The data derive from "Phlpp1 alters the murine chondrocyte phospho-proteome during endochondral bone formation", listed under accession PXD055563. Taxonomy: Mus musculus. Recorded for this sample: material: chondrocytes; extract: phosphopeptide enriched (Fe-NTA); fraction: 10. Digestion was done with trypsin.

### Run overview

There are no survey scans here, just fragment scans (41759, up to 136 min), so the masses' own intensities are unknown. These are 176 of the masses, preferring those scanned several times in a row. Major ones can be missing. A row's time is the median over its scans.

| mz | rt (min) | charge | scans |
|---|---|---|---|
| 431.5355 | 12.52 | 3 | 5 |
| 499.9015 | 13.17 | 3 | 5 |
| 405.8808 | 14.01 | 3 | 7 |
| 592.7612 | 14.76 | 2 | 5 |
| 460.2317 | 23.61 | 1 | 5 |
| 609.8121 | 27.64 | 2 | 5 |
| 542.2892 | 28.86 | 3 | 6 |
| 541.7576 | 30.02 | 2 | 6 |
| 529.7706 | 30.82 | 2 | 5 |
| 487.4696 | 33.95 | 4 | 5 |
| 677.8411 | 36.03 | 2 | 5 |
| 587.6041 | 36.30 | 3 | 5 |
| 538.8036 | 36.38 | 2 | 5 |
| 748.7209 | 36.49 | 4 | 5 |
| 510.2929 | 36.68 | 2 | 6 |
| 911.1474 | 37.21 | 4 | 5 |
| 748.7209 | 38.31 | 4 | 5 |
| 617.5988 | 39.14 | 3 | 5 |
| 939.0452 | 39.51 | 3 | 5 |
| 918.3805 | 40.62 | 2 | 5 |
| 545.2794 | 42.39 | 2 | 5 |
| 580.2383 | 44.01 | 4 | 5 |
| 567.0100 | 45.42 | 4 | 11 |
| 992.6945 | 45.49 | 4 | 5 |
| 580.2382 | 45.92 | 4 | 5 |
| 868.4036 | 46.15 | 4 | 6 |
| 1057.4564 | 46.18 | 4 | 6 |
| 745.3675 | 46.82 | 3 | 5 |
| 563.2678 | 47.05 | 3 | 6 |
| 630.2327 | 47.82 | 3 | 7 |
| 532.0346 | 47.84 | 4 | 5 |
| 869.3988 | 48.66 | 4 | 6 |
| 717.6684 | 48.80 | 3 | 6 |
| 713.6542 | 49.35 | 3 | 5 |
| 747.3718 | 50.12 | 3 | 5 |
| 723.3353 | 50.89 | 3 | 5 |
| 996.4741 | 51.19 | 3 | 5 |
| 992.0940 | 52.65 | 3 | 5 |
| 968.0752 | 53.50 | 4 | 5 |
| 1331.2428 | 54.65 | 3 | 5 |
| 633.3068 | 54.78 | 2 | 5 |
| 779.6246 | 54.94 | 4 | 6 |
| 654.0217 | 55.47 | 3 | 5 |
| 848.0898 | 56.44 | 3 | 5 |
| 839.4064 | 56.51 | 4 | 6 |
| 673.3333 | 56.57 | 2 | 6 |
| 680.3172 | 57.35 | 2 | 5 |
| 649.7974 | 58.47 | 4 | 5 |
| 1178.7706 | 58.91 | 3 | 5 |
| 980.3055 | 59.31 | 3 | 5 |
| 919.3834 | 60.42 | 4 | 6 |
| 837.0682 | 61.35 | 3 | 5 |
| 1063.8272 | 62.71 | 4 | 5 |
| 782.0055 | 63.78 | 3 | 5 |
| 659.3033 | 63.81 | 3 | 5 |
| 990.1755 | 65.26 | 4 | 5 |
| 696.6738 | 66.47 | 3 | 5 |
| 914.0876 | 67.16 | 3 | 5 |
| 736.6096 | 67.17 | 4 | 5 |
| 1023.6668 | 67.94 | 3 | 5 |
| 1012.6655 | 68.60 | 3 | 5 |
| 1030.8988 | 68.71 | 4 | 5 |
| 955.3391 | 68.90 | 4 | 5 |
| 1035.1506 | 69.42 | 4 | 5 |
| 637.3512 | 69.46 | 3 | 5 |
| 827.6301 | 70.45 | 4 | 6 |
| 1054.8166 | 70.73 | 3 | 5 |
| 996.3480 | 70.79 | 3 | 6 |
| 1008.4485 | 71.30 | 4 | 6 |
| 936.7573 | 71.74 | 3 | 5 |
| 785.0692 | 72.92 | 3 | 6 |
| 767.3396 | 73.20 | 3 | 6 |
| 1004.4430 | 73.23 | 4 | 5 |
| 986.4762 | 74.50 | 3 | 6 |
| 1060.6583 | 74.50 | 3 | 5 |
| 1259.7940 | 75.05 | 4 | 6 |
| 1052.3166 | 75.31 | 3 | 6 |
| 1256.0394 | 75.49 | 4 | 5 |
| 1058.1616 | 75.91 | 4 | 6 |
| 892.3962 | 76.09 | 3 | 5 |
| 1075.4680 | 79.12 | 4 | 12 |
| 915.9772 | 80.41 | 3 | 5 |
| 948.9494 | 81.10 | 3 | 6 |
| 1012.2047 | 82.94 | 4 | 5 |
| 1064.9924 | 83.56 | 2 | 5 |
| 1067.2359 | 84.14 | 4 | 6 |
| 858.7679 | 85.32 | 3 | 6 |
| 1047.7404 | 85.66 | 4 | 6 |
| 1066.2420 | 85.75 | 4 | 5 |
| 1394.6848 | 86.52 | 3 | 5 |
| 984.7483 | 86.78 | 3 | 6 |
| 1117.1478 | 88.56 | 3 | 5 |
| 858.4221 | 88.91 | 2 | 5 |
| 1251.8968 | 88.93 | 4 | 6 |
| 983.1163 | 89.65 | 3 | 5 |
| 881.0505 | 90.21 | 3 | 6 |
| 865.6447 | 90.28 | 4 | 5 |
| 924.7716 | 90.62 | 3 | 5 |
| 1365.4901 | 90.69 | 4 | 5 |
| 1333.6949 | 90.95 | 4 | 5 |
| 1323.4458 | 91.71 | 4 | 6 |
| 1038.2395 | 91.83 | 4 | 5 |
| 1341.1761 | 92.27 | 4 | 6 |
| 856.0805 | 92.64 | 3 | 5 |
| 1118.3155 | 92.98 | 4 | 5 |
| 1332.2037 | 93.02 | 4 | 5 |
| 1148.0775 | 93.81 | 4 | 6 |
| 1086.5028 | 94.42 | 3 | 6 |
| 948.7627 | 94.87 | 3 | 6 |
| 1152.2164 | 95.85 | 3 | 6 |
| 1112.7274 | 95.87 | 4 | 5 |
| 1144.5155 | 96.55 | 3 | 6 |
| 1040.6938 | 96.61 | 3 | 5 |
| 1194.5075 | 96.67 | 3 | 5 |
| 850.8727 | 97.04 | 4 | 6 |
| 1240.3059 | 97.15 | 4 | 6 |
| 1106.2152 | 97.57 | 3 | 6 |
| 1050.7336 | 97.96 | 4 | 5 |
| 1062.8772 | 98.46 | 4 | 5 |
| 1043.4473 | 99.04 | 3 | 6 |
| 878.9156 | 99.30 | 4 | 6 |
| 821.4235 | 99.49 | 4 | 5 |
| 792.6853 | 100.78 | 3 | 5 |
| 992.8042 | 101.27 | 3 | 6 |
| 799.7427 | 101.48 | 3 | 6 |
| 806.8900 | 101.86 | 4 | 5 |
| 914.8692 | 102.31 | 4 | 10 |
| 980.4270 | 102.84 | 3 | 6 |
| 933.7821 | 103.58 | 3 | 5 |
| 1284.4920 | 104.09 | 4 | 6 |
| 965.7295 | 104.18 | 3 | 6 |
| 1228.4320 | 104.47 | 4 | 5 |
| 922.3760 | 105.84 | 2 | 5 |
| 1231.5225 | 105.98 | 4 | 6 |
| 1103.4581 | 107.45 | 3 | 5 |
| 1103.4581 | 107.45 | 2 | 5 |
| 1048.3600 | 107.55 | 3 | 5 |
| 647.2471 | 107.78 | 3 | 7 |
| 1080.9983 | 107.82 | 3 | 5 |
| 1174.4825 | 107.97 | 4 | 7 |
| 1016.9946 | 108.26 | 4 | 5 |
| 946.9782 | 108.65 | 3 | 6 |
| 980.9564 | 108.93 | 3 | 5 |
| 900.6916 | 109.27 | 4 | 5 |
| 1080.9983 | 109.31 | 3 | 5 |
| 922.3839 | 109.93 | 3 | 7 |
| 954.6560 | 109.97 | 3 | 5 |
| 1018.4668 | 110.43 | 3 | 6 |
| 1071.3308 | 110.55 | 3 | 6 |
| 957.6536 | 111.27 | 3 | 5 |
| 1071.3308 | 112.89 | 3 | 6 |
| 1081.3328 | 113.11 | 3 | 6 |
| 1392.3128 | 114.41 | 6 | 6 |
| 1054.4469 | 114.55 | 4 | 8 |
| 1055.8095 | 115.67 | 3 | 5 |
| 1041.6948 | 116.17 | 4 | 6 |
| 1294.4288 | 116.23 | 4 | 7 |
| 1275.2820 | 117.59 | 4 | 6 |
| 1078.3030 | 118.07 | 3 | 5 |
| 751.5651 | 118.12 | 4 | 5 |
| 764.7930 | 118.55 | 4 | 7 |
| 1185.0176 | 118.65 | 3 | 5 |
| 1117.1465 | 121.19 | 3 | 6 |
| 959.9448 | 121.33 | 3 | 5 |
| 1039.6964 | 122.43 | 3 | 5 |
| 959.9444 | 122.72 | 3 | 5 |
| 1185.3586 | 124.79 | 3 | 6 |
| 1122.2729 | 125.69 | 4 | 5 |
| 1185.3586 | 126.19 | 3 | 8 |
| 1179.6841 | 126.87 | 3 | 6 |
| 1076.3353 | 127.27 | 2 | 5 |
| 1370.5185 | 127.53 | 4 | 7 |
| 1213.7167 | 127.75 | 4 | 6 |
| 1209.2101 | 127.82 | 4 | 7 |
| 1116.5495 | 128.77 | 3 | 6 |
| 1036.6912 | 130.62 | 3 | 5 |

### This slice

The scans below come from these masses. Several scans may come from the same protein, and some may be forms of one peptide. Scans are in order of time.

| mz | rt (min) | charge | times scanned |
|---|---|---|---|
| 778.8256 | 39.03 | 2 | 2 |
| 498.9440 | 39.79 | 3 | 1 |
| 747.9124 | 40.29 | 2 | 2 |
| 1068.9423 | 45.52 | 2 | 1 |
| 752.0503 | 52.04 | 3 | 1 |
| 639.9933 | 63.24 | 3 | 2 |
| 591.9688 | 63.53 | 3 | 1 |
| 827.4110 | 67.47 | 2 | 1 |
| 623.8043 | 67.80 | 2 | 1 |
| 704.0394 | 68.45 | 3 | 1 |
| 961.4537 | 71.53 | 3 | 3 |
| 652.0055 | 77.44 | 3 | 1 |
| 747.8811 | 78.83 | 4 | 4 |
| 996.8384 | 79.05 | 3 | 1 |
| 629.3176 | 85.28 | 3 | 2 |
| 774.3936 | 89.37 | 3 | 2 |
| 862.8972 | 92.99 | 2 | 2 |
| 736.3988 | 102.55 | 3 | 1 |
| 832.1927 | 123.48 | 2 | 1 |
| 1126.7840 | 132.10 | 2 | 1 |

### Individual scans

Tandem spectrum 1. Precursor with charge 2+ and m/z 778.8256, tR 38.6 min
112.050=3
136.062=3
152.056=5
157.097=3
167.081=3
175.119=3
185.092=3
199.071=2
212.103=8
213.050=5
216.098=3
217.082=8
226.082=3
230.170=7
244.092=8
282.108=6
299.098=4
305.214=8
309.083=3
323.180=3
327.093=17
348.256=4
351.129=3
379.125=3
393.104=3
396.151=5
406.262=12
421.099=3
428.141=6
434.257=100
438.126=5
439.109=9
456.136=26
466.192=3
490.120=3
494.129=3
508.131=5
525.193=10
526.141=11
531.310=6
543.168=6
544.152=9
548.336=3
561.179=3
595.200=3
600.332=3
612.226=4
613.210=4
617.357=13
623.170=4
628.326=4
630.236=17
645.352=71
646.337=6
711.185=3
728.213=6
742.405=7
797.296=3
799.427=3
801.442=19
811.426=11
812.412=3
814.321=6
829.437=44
Best match: [+304.2071]-EPNPSPS[+79.9663]DNES
Match confidence: fair
Could also be: [+304.2071]-EPNPSPSDNES[+79.9663] [speculative]
Positional isomers that this scan does not fully resolve.
Identified fragments (first sequence):
m/z 728.213: y6
m/z 434.257: b1
m/z 531.310: b2
m/z 645.352: b3
m/z 742.405: b4
m/z 829.437: b5
m/z 217.082: y2-18
m/z 630.236: y6-98
m/z 711.185: y6-17
m/z 814.321: y8-98
m/z 628.326: b3-17
m/z 811.426: b5-18
m/z 812.412: b5-17
m/z 406.262: a1
m/z 617.357: a3
m/z 801.442: a5
m/z 157.097: int. PS-28
m/z 167.081: int. PS-18
m/z 185.092: int. PS
m/z 212.103: int. PN
m/z 216.098: int. NE-28
m/z 226.082: int. NE-18
m/z 244.092: int. NE
m/z 494.129: int. PS[+79.9663]DN
m/z 623.170: int. PS[+79.9663]DNE
m/z 305.214: tag ion

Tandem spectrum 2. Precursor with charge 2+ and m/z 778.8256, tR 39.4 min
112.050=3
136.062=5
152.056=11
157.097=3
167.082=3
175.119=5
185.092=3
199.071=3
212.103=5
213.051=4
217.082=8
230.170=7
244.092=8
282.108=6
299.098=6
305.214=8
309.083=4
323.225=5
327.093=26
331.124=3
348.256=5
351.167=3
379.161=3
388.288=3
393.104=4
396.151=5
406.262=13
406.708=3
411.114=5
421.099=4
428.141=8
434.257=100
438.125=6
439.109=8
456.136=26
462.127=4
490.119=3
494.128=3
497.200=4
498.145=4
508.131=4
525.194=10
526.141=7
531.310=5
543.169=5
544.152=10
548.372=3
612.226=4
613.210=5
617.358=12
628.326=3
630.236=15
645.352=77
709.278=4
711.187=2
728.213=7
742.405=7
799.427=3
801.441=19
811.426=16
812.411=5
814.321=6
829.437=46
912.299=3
Best match: [+304.2071]-EPNPSPS[+79.9663]DNES
Match confidence: fair
Could also be: [+304.2071]-EPNPSPSDNES[+79.9663] [speculative]
Positional isomers that this scan does not fully resolve.
Identified fragments (first sequence):
m/z 728.213: y6
m/z 912.299: y8
m/z 434.257: b1
m/z 531.310: b2
m/z 645.352: b3
m/z 742.405: b4
m/z 829.437: b5
m/z 217.082: y2-18
m/z 331.124: y3-18
m/z 630.236: y6-98
m/z 711.187: y6-17
m/z 814.321: y8-98
m/z 628.326: b3-17
m/z 811.426: b5-18
m/z 812.411: b5-17
m/z 406.262: a1
m/z 617.358: a3
m/z 801.441: a5
m/z 157.097: int. PS-28
m/z 167.082: int. PS-18
m/z 185.092: int. PS
m/z 212.103: int. PN
m/z 244.092: int. NE
m/z 494.128: int. PS[+79.9663]DN
m/z 305.214: tag ion

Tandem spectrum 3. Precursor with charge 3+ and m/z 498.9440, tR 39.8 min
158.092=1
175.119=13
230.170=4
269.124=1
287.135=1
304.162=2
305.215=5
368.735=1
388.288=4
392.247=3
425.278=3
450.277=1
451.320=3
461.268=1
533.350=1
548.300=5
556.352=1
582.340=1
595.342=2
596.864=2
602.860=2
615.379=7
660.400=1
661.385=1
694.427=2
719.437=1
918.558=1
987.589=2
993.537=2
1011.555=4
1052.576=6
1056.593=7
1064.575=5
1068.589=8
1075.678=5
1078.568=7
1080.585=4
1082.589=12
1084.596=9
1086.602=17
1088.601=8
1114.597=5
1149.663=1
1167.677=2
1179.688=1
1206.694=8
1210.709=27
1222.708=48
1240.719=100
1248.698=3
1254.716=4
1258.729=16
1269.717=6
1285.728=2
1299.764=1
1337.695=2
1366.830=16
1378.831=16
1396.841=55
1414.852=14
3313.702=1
Best match: [+304.2071]-SS[+79.9663]SLK[+304.2071]ER
Match confidence: tentative
Could also be: [+304.2071]-SSS[+79.9663]LK[+304.2071]ER [tentative]
Positional isomers that this scan does not fully resolve.
Identified fragments (first sequence):
m/z 175.119: y1
m/z 304.162: y2
m/z 368.735: y3^2
m/z 425.278: y4^2
m/z 392.247: b1
m/z 158.092: y1-17
m/z 287.135: y2-17
m/z 719.437: y3-17
m/z 461.268: b2-98
m/z 548.300: b3-98
m/z 661.385: b4-98
m/z 305.215: tag ion

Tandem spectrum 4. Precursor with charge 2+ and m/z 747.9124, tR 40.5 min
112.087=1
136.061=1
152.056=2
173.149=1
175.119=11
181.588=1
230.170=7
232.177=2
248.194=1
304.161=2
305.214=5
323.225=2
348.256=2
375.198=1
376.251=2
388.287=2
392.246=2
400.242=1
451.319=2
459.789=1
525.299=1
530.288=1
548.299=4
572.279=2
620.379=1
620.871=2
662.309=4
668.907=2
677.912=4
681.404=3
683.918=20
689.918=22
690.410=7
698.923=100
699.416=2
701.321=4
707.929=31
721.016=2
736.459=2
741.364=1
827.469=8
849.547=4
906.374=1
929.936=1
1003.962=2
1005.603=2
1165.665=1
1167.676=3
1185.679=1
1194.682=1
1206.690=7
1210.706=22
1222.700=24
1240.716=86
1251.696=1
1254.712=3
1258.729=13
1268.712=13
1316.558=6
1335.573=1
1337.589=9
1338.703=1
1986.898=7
Best match: [+304.2071]-SSS[+79.9663]LK[+304.2071]ER
Match confidence: good
Could also be: [+304.2071]-SS[+79.9663]SLK[+304.2071]ER [speculative]
Positional isomers that this scan does not fully resolve.
Identified fragments (first sequence):
m/z 175.119: y1
m/z 304.161: y2
m/z 736.459: y3
m/z 849.547: y4
m/z 392.246: b1
m/z 459.789: y5-98^2
m/z 1005.603: y6-98
m/z 548.299: b3-98
m/z 698.923: precursor-98^2
m/z 112.087: immonium R-17
m/z 305.214: tag ion

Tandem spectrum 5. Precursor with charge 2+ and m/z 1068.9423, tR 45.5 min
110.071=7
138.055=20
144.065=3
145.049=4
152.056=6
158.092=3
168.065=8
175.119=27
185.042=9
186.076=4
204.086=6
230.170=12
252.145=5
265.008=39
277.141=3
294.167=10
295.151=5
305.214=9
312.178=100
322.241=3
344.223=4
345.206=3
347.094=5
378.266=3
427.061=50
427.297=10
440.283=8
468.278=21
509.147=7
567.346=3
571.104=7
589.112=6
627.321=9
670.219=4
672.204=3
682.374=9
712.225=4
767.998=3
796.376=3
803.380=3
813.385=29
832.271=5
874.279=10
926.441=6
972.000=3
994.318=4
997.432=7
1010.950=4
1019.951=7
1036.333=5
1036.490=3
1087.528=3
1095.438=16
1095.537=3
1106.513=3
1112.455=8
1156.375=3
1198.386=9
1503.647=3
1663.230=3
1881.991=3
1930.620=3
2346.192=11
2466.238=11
Best match: no peptide assigned

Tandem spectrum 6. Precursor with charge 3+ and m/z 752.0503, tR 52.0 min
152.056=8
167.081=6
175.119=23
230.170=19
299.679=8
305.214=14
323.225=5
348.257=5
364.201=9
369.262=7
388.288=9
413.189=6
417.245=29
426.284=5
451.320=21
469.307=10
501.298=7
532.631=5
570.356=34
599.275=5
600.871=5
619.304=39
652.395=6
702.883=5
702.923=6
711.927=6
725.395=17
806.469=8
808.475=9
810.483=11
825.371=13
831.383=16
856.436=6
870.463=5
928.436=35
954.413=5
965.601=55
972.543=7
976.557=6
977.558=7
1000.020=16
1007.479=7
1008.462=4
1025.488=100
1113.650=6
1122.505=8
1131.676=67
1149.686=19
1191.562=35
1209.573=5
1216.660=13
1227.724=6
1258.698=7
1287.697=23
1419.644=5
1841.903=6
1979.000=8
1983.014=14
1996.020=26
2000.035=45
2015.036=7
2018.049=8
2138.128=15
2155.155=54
Best match: [+304.2071]-K[+304.2071]NNPS[+79.9663]PPPDSDLER
Match confidence: firm
Identified fragments:
m/z 175.119: y1
m/z 417.245: y3
m/z 619.304: y5
m/z 831.383: y7
m/z 928.436: y8
m/z 1025.488: y9
m/z 369.262: b1^2
m/z 426.284: b2^2
m/z 965.601: b3
m/z 1007.479: y9-18
m/z 1008.462: y9-17
m/z 1191.562: y11-98
m/z 1419.644: y13-98
m/z 1131.676: b5-98
m/z 870.463: b11-98^2
m/z 305.214: tag ion

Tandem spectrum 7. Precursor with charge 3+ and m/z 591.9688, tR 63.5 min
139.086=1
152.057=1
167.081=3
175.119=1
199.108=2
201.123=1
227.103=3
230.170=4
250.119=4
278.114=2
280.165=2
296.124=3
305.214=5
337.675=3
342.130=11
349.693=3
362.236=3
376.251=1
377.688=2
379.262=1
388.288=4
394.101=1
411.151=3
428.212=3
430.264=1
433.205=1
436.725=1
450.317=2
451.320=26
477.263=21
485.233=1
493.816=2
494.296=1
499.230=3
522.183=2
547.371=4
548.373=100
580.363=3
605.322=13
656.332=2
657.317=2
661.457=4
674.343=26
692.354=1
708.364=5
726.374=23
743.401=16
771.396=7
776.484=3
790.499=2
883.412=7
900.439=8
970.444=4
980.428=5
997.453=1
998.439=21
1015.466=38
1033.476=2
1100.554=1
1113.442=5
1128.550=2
Best match: [+304.2071]-GDQS[+79.9663]PEDLPK[+304.2071]
Match confidence: firm
Identified fragments:
m/z 451.320: y1
m/z 548.373: y2
m/z 661.457: y3
m/z 776.484: y4
m/z 362.236: b1
m/z 477.263: b2
m/z 605.322: b3
m/z 1113.442: b7
m/z 674.343: b4-98
m/z 771.396: b5-98
m/z 900.439: b6-98
m/z 1015.466: b7-98
m/z 1128.550: b8-98
m/z 199.108: int. PE-28
m/z 227.103: int. PE
m/z 342.130: int. PED
m/z 394.101: int. S[+79.9663]PE
m/z 305.214: tag ion

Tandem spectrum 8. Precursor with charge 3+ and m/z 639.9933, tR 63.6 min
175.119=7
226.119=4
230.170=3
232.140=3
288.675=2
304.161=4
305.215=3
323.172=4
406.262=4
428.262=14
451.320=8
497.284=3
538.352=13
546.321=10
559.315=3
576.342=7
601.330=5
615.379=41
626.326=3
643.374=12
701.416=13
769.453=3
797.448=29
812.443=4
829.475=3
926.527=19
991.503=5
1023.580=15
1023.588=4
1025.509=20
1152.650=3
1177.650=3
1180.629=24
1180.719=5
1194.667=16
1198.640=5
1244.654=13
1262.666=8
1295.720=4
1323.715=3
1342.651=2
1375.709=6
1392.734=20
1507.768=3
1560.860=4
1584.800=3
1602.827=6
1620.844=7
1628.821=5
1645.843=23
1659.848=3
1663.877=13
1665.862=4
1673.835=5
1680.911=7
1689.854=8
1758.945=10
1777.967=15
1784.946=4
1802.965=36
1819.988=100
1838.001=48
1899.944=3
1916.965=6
Best match: [+304.2071]-RDAPFFRES[+79.9663]PVGR
Match confidence: good
Identified fragments:
m/z 175.119: y1
m/z 232.140: y2
m/z 428.262: y4
m/z 576.342: b2
m/z 288.675: b2^2
m/z 1194.667: b7
m/z 1323.715: b8
m/z 497.284: y5-98
m/z 626.326: y6-98
m/z 1244.654: y11-98
m/z 559.315: b2-17
m/z 1177.650: b7-17
m/z 1392.734: b9-98
m/z 1295.720: a8
m/z 305.215: tag ion

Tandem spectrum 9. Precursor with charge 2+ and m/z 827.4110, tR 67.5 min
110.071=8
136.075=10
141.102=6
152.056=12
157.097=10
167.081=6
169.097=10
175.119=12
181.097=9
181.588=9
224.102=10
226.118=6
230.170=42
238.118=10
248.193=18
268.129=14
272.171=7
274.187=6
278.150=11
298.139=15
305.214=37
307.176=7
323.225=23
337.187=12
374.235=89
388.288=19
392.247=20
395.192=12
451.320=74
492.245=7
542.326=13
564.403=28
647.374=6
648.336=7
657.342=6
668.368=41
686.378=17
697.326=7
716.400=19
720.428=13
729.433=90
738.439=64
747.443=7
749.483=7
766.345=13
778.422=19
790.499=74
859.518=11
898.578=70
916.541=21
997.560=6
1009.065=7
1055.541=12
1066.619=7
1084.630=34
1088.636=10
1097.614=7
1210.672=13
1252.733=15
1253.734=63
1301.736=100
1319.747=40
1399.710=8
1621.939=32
Best match: [+304.2071]-S[+79.9663]PAGS[+79.9663]PELK[+304.2071]
Match confidence: firm
Identified fragments:
m/z 451.320: y1
m/z 564.403: y2
m/z 790.499: y4
m/z 697.326: b4
m/z 859.518: y5-98
m/z 916.541: y6-98
m/z 1084.630: y8-98
m/z 542.326: b3-98
m/z 766.345: b5-98
m/z 778.422: precursor-98^2
m/z 226.118: int. PAG
m/z 305.214: tag ion

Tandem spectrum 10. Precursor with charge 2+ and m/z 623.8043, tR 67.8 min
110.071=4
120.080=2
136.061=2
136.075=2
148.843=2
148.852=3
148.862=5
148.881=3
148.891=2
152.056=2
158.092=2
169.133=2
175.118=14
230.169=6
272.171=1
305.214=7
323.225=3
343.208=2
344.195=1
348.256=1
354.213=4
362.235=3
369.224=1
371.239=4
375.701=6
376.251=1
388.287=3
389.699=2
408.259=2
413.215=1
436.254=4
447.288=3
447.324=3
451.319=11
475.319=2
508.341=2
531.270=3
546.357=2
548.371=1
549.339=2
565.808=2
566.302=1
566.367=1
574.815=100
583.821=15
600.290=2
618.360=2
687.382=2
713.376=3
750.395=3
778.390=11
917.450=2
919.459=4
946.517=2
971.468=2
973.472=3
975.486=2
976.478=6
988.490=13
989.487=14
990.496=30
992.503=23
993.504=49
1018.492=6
Best match: [+304.2071]-MLS[+79.9663]C[+57.0215]PVR
Match confidence: fair
Identified fragments:
m/z 175.118: y1
m/z 371.239: y3
m/z 531.270: y4
m/z 436.254: b1
m/z 549.339: b2
m/z 158.092: y1-17
m/z 354.213: y3-17
m/z 600.290: y5-98
m/z 713.376: y6-98
m/z 618.360: b3-98
m/z 778.390: b4-98
m/z 408.259: a1
m/z 574.815: precursor-98^2
m/z 305.214: tag ion

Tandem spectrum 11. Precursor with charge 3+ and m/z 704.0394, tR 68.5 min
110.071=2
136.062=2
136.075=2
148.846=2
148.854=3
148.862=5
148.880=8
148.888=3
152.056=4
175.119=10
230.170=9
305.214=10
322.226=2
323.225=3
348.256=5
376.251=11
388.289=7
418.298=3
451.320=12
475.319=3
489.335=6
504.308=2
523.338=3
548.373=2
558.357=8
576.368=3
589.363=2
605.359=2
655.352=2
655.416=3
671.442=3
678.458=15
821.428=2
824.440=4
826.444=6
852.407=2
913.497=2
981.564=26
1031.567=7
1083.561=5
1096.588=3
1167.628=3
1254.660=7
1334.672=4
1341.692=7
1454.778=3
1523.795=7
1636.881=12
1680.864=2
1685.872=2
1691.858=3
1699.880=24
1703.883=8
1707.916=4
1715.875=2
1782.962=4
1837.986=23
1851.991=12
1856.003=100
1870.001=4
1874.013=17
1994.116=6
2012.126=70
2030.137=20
Best match: [+304.2071]-ALS[+79.9663]LSSADSTDAK[+304.2071]R
Match confidence: good
Identified fragments:
m/z 175.119: y1
m/z 678.458: y3
m/z 981.564: y6
m/z 1096.588: y7
m/z 1167.628: y8
m/z 1254.660: y9
m/z 1341.692: y10
m/z 1454.778: y11
m/z 376.251: b1
m/z 489.335: b2
m/z 1523.795: y12-98
m/z 1636.881: y13-98
m/z 558.357: b3-98
m/z 671.442: b4-98
m/z 1031.567: b8-98
m/z 1334.672: b11-98
m/z 348.256: a1
m/z 305.214: tag ion

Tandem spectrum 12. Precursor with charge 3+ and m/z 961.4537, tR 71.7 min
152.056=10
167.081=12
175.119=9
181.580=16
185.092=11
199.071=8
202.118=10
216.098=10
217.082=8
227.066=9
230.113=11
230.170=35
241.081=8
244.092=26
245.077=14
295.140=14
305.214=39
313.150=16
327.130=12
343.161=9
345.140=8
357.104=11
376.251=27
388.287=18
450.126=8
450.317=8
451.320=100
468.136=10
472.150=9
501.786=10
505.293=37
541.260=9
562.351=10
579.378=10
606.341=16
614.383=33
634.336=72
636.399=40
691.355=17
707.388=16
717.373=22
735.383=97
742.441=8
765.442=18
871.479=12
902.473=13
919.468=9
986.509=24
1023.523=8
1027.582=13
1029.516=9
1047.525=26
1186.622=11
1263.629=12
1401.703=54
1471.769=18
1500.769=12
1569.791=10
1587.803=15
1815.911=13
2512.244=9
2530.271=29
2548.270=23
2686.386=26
Best match: [+304.2071]-RTGSNIS[+79.9663]GASS[+79.9663]DVSLDEQYK[+304.2071]
Match confidence: speculative
Could also be: [+304.2071]-RTGSNIS[+79.9663]GAS[+79.9663]SDVSLDEQYK[+304.2071] [speculative]; [+304.2071]-RTGS[+79.9663]NISGASS[+79.9663]DVSLDEQYK[+304.2071] [speculative]; [+304.2071]-RTGS[+79.9663]NISGAS[+79.9663]SDVSLDEQYK[+304.2071] [speculative]
Positional isomers that this scan does not fully resolve.
Identified fragments (first sequence):
m/z 451.320: y1
m/z 614.383: y2
m/z 742.441: y3
m/z 871.479: y4
m/z 986.509: y5
m/z 1186.622: y7
m/z 501.786: b7-98^2
m/z 216.098: int. GAS
m/z 305.214: tag ion

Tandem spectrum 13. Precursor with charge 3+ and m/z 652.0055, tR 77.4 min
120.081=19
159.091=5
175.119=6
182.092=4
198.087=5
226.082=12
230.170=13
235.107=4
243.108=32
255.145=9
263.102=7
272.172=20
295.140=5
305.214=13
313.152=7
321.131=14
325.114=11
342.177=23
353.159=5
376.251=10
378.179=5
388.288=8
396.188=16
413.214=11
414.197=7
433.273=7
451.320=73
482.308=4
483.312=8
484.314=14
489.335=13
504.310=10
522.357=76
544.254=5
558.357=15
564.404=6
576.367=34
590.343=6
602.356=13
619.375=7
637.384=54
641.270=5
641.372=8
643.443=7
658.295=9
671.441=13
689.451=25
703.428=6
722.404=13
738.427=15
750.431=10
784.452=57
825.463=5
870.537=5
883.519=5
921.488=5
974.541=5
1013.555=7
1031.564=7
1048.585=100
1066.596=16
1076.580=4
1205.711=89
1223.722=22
Against scan 11, this peptide measures about 156.10 Da lighter. The peaks in common include that scan's b1 and b2. Shifted by that mass: that scan's y3 to 522.357 (y2 here), y6 to 825.463 (y5 here).
Best match: [+304.2071]-ALSLS[+79.9663]SADSTDAK[+304.2071]
Match confidence: tentative
Could also be: [+304.2071]-ALSLSS[+79.9663]ADSTDAK[+304.2071] [tentative]
Positional isomers that this scan does not fully resolve.
Identified fragments (first sequence):
m/z 451.320: y1
m/z 522.357: y2
m/z 637.384: y3
m/z 738.427: y4
m/z 825.463: y5
m/z 376.251: b1
m/z 489.335: b2
m/z 576.367: b3
m/z 689.451: b4
m/z 619.375: y3-18
m/z 558.357: b3-18
m/z 671.441: b4-18
m/z 1031.564: b8-98
m/z 305.214: tag ion

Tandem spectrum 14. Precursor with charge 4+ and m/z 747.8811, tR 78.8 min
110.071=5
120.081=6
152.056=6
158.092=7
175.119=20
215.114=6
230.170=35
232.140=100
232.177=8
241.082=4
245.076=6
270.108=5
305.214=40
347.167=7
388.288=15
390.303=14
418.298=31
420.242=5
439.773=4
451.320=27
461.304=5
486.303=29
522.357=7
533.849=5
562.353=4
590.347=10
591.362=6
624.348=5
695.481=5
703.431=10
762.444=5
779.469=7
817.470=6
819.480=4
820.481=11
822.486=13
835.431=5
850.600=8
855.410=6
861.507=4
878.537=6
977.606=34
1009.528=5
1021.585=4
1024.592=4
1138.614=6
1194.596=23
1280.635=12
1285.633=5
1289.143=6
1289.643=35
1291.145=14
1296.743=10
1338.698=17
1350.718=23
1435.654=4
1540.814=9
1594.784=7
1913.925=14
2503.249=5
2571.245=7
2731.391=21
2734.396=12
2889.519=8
Best match: [+304.2071]-LK[+304.2071]FS[+79.9663]DDEDEEDVVK[+304.2071]DGR
Match confidence: firm
Identified fragments:
m/z 175.119: y1
m/z 232.140: y2
m/z 347.167: y3
m/z 779.469: y4
m/z 878.537: y5
m/z 439.773: y5^2
m/z 977.606: y6
m/z 1350.718: y9
m/z 1594.784: y11
m/z 855.410: y12^2
m/z 418.298: b1
m/z 850.600: b2
m/z 158.092: y1-17
m/z 215.114: y2-17
m/z 762.444: y4-17
m/z 861.507: y5-17
m/z 533.849: b4-98^2
m/z 591.362: b5-98^2
m/z 1296.743: b6-98
m/z 1540.814: b8-98
m/z 835.431: b9-98^2
m/z 1913.925: b11-98
m/z 390.303: a1
m/z 245.076: int. DE
m/z 120.081: immonium F
m/z 305.214: tag ion

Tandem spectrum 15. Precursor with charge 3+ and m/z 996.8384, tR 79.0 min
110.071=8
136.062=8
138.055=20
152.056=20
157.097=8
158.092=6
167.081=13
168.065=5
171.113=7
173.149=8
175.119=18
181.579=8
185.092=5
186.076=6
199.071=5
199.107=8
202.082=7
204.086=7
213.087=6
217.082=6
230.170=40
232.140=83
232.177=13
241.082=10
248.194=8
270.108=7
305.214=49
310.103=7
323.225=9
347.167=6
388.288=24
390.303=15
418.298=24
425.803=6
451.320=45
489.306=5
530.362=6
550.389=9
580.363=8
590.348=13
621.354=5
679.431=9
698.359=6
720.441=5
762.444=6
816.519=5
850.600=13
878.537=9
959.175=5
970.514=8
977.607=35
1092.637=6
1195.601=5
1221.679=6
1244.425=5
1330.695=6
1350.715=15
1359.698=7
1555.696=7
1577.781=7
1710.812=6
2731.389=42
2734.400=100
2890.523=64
The same neutral mass as scan 14, in a different charge state and at about the same time. Recurring here: scan 14's b1, b2, y1, y2, y3, y5, y6 and y9.
Best match: [+304.2071]-LK[+304.2071]FS[+79.9663]DDEDEEDVVK[+304.2071]DGR
Match confidence: firm
Identified fragments:
m/z 175.119: y1
m/z 232.140: y2
m/z 347.167: y3
m/z 878.537: y5
m/z 977.607: y6
m/z 489.306: y6^2
m/z 1092.637: y7
m/z 1221.679: y8
m/z 1350.715: y9
m/z 418.298: b1
m/z 850.600: b2
m/z 425.803: b2^2
m/z 158.092: y1-17
m/z 762.444: y4-17
m/z 390.303: a1
m/z 305.214: tag ion

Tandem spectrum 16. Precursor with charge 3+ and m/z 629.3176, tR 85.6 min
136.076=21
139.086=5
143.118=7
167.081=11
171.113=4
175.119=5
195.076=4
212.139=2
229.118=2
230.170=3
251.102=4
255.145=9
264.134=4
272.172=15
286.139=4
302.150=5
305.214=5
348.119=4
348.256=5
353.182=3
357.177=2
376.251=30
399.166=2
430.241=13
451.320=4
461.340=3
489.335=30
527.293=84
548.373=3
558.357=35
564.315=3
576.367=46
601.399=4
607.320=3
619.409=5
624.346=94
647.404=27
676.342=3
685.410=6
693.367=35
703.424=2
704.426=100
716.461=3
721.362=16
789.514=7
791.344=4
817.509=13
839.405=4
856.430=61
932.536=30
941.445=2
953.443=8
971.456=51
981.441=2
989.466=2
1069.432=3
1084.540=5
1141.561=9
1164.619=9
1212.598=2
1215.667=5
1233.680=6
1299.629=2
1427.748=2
Best match: [+304.2071]-ALSAGLDYS[+79.9663]PPSAPR
Match confidence: firm
Identified fragments:
m/z 175.119: y1
m/z 272.172: y2
m/z 430.241: y4
m/z 527.293: y5
m/z 624.346: y6
m/z 791.344: y7
m/z 1069.432: y9
m/z 376.251: b1
m/z 489.335: b2
m/z 576.367: b3
m/z 647.404: b4
m/z 704.426: b5
m/z 817.509: b6
m/z 932.536: b7
m/z 255.145: y2-17
m/z 607.320: y6-17
m/z 693.367: y7-98
m/z 856.430: y8-98
m/z 971.456: y9-98
m/z 1084.540: y10-98
m/z 1141.561: y11-98
m/z 1212.598: y12-98
m/z 1299.629: y13-98
m/z 558.357: b3-18
m/z 1164.619: b9-98
m/z 348.256: a1
m/z 461.340: a2
m/z 548.373: a3
m/z 619.409: a4
m/z 789.514: a6
m/z 143.118: int. GL-28
m/z 171.113: int. GL
m/z 229.118: int. LD
m/z 286.139: int. GLD
m/z 353.182: int. PPSA
m/z 357.177: int. AGLD
m/z 136.076: immonium Y
m/z 305.214: tag ion

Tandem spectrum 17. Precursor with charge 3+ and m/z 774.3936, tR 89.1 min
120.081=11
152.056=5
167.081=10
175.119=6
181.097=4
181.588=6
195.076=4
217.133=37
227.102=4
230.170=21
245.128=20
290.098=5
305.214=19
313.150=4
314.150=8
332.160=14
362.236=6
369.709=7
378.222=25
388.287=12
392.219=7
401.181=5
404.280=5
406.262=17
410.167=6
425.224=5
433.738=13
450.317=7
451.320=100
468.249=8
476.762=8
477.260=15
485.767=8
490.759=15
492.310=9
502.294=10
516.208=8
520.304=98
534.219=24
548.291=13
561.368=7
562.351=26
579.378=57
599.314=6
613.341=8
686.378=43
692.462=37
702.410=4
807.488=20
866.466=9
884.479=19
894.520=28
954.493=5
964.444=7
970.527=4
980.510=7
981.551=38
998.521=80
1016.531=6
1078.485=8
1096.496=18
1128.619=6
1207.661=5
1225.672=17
Best match: [+304.2071]-TNPS[+79.9663]PTNPFSSDLQK[+304.2071]
Match confidence: firm
Identified fragments:
m/z 451.320: y1
m/z 579.378: y2
m/z 692.462: y3
m/z 807.488: y4
m/z 894.520: y5
m/z 981.551: y6
m/z 1128.619: y7
m/z 1225.672: y8
m/z 613.341: y8^2
m/z 406.262: b1
m/z 520.304: b2
m/z 1096.496: b7
m/z 561.368: y2-18
m/z 562.351: y2-17
m/z 1207.661: y8-18
m/z 502.294: b2-18
m/z 686.378: b4-98
m/z 884.479: b6-98
m/z 964.444: b6-18
m/z 998.521: b7-98
m/z 1078.485: b7-18
m/z 492.310: a2
m/z 217.133: int. PF-28
m/z 245.128: int. PF
m/z 290.098: int. SSD
m/z 313.150: int. PTN
m/z 314.150: int. PFS-18
m/z 332.160: int. PFS
m/z 534.219: int. PFSSD
m/z 120.081: immonium F
m/z 305.214: tag ion

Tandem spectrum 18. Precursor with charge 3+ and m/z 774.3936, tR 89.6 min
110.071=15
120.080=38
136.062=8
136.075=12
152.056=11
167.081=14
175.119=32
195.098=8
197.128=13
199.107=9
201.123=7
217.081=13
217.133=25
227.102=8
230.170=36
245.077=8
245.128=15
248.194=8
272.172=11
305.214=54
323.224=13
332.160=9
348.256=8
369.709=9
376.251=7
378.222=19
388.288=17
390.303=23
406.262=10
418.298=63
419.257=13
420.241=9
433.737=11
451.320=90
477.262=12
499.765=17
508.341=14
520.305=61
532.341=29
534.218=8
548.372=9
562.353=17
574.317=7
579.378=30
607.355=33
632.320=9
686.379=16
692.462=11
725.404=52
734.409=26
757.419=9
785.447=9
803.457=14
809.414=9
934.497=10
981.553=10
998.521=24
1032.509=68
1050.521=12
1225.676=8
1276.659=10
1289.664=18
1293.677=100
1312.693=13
Same precursor as scan 17. Recurring here: scan 17's b1, b2, y1, y2, y3, y6 and y8.
Best match: [+304.2071]-TNPS[+79.9663]PTNPFSSDLQK[+304.2071]
Match confidence: good
Could also be: [+304.2071]-TNPSPT[+79.9663]NPFSSDLQK[+304.2071] [speculative]
Positional isomers that this scan does not fully resolve.
Identified fragments (first sequence):
m/z 451.320: y1
m/z 579.378: y2
m/z 692.462: y3
m/z 981.553: y6
m/z 1225.676: y8
m/z 406.262: b1
m/z 520.305: b2
m/z 562.353: y2-17
m/z 686.379: b4-98
m/z 998.521: b7-98
m/z 332.160: int. PFS
m/z 534.218: int. PFSSD
m/z 120.080: immonium F
m/z 305.214: tag ion

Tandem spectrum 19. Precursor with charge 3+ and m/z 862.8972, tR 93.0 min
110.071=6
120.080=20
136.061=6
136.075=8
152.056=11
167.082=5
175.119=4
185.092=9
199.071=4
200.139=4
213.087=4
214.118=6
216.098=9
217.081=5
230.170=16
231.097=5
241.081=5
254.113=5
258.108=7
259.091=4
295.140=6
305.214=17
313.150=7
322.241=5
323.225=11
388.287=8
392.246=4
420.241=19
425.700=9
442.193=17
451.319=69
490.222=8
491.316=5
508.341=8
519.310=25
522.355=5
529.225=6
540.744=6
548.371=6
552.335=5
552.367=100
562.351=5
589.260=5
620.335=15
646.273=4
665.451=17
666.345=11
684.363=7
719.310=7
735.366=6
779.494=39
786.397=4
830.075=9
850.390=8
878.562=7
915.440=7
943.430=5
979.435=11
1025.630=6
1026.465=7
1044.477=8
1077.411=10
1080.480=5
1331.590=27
Best match: not identified

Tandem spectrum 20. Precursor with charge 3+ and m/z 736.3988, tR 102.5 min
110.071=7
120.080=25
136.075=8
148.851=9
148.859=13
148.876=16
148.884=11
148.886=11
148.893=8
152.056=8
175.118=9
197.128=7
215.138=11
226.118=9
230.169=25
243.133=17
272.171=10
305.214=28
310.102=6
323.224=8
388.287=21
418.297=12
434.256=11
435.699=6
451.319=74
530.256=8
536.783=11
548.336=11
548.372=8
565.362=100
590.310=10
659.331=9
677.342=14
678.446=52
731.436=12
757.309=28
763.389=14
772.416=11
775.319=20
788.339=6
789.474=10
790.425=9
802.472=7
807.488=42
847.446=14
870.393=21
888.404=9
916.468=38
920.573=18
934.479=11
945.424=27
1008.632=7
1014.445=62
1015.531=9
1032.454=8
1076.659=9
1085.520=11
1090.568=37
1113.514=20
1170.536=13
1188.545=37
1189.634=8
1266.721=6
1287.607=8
Best match: [+304.2071]-ES[+79.9663]SSLGSVGVLEINK[+304.2071]
Match confidence: fair
Could also be: [+304.2071]-ESS[+79.9663]SLGSVGVLEINK[+304.2071] [speculative]
Positional isomers that this scan does not fully resolve.
Identified fragments (first sequence):
m/z 451.319: y1
m/z 565.362: y2
m/z 678.446: y3
m/z 807.488: y4
m/z 920.573: y5
m/z 1076.659: y7
m/z 434.256: b1
m/z 775.319: b4
m/z 888.404: b5
m/z 945.424: b6
m/z 1032.454: b7
m/z 1188.545: b9
m/z 1287.607: b10
m/z 548.336: y2-17
m/z 789.474: y4-18
m/z 590.310: b3-98
m/z 677.342: b4-98
m/z 757.309: b4-18
m/z 790.425: b5-98
m/z 870.393: b5-18
m/z 847.446: b6-98
m/z 934.479: b7-98
m/z 1014.445: b7-18
m/z 1113.514: b8-18
m/z 1090.568: b9-98
m/z 1170.536: b9-18
m/z 1189.634: b10-98
m/z 215.138: int. LE-28
m/z 243.133: int. LE
m/z 305.214: tag ion

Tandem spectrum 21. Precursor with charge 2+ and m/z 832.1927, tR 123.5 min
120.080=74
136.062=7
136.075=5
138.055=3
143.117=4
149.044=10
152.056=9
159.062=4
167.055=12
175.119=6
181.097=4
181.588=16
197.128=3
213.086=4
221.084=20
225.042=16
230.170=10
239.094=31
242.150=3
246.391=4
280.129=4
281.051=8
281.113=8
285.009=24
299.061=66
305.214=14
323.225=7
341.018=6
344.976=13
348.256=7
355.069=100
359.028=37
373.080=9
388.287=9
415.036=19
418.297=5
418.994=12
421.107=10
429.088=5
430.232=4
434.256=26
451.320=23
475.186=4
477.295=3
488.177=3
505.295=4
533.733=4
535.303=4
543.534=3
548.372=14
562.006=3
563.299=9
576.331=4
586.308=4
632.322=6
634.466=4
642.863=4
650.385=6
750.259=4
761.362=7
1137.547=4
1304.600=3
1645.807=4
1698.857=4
Best match: no confident match

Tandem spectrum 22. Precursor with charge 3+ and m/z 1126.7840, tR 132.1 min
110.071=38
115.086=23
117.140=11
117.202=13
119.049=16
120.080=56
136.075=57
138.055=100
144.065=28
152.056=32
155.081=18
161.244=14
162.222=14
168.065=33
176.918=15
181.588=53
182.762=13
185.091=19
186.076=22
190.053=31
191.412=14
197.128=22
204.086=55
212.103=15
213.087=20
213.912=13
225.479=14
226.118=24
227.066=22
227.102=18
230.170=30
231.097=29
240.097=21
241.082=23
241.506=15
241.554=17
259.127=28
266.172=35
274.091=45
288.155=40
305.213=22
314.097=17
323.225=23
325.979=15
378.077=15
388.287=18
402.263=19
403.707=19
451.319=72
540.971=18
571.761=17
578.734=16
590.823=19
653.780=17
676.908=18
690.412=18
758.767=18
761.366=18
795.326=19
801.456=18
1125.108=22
Best match: no peptide assigned

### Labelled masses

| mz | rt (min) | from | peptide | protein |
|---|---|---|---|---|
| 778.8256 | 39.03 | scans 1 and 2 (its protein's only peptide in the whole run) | [+304.2071]-EPNPSPS[+79.9663]DNES (site uncertain) | Tmem154 (rests on one peptide) |
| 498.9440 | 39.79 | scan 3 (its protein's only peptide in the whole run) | [+304.2071]-SS[+79.9663]SLK[+304.2071]ER (site uncertain) | Lima1 (rests on one peptide) |
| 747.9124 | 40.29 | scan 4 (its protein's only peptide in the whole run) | [+304.2071]-SSS[+79.9663]LK[+304.2071]ER (site uncertain) | Lima1 (rests on one peptide) |
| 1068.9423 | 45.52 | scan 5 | unlabelled | - |
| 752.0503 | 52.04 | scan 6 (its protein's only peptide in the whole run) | [+304.2071]-K[+304.2071]NNPS[+79.9663]PPPDSDLER | Eya4 (rests on one peptide) |
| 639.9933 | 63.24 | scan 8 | [+304.2071]-RDAPFFRES[+79.9663]PVGR | Pphln1 |
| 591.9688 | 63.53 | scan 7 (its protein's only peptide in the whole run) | [+304.2071]-GDQS[+79.9663]PEDLPK[+304.2071] | Iqce (rests on one peptide) |
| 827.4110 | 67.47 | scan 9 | [+304.2071]-S[+79.9663]PAGS[+79.9663]PELK[+304.2071] | Champ1 |
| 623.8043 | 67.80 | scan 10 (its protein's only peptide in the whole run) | [+304.2071]-MLS[+79.9663]C[+57.0215]PVR (uncertain) | Rusc2, if the peptide is right (rests on one peptide) |
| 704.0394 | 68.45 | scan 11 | [+304.2071]-ALS[+79.9663]LSSADSTDAK[+304.2071]R | Prrc2b |
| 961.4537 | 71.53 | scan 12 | [+304.2071]-RTGSNIS[+79.9663]GASS[+79.9663]DVSLDEQYK[+304.2071] (only a guess) | Osbp, if the peptide is right |
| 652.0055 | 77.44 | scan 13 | [+304.2071]-ALSLS[+79.9663]SADSTDAK[+304.2071] (site uncertain) | Prrc2b |
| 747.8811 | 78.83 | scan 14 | [+304.2071]-LK[+304.2071]FS[+79.9663]DDEDEEDVVK[+304.2071]DGR | Prrc2b |
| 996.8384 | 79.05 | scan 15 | [+304.2071]-LK[+304.2071]FS[+79.9663]DDEDEEDVVK[+304.2071]DGR | Prrc2b |
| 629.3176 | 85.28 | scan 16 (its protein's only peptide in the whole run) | [+304.2071]-ALSAGLDYS[+79.9663]PPSAPR | Atxn1 (rests on one peptide) |
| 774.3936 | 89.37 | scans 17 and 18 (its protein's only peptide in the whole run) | [+304.2071]-TNPS[+79.9663]PTNPFSSDLQK[+304.2071] | Numb (rests on one peptide) |
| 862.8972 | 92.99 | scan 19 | unlabelled | - |
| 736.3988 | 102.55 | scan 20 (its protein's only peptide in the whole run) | [+304.2071]-ES[+79.9663]SSLGSVGVLEINK[+304.2071] (site uncertain) | Predicted gene 7694 (J3QNH8) (rests on one peptide) |
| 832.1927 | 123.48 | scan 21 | unlabelled | - |
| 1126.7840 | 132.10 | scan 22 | unlabelled | - |

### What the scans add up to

- Scans 11, 13, 14 and 15: 3 peptides of Protein PRRC2B (Prrc2b, Q7TPM1). These scans cover residues 384-400 and 413-426 of its 1486 residues.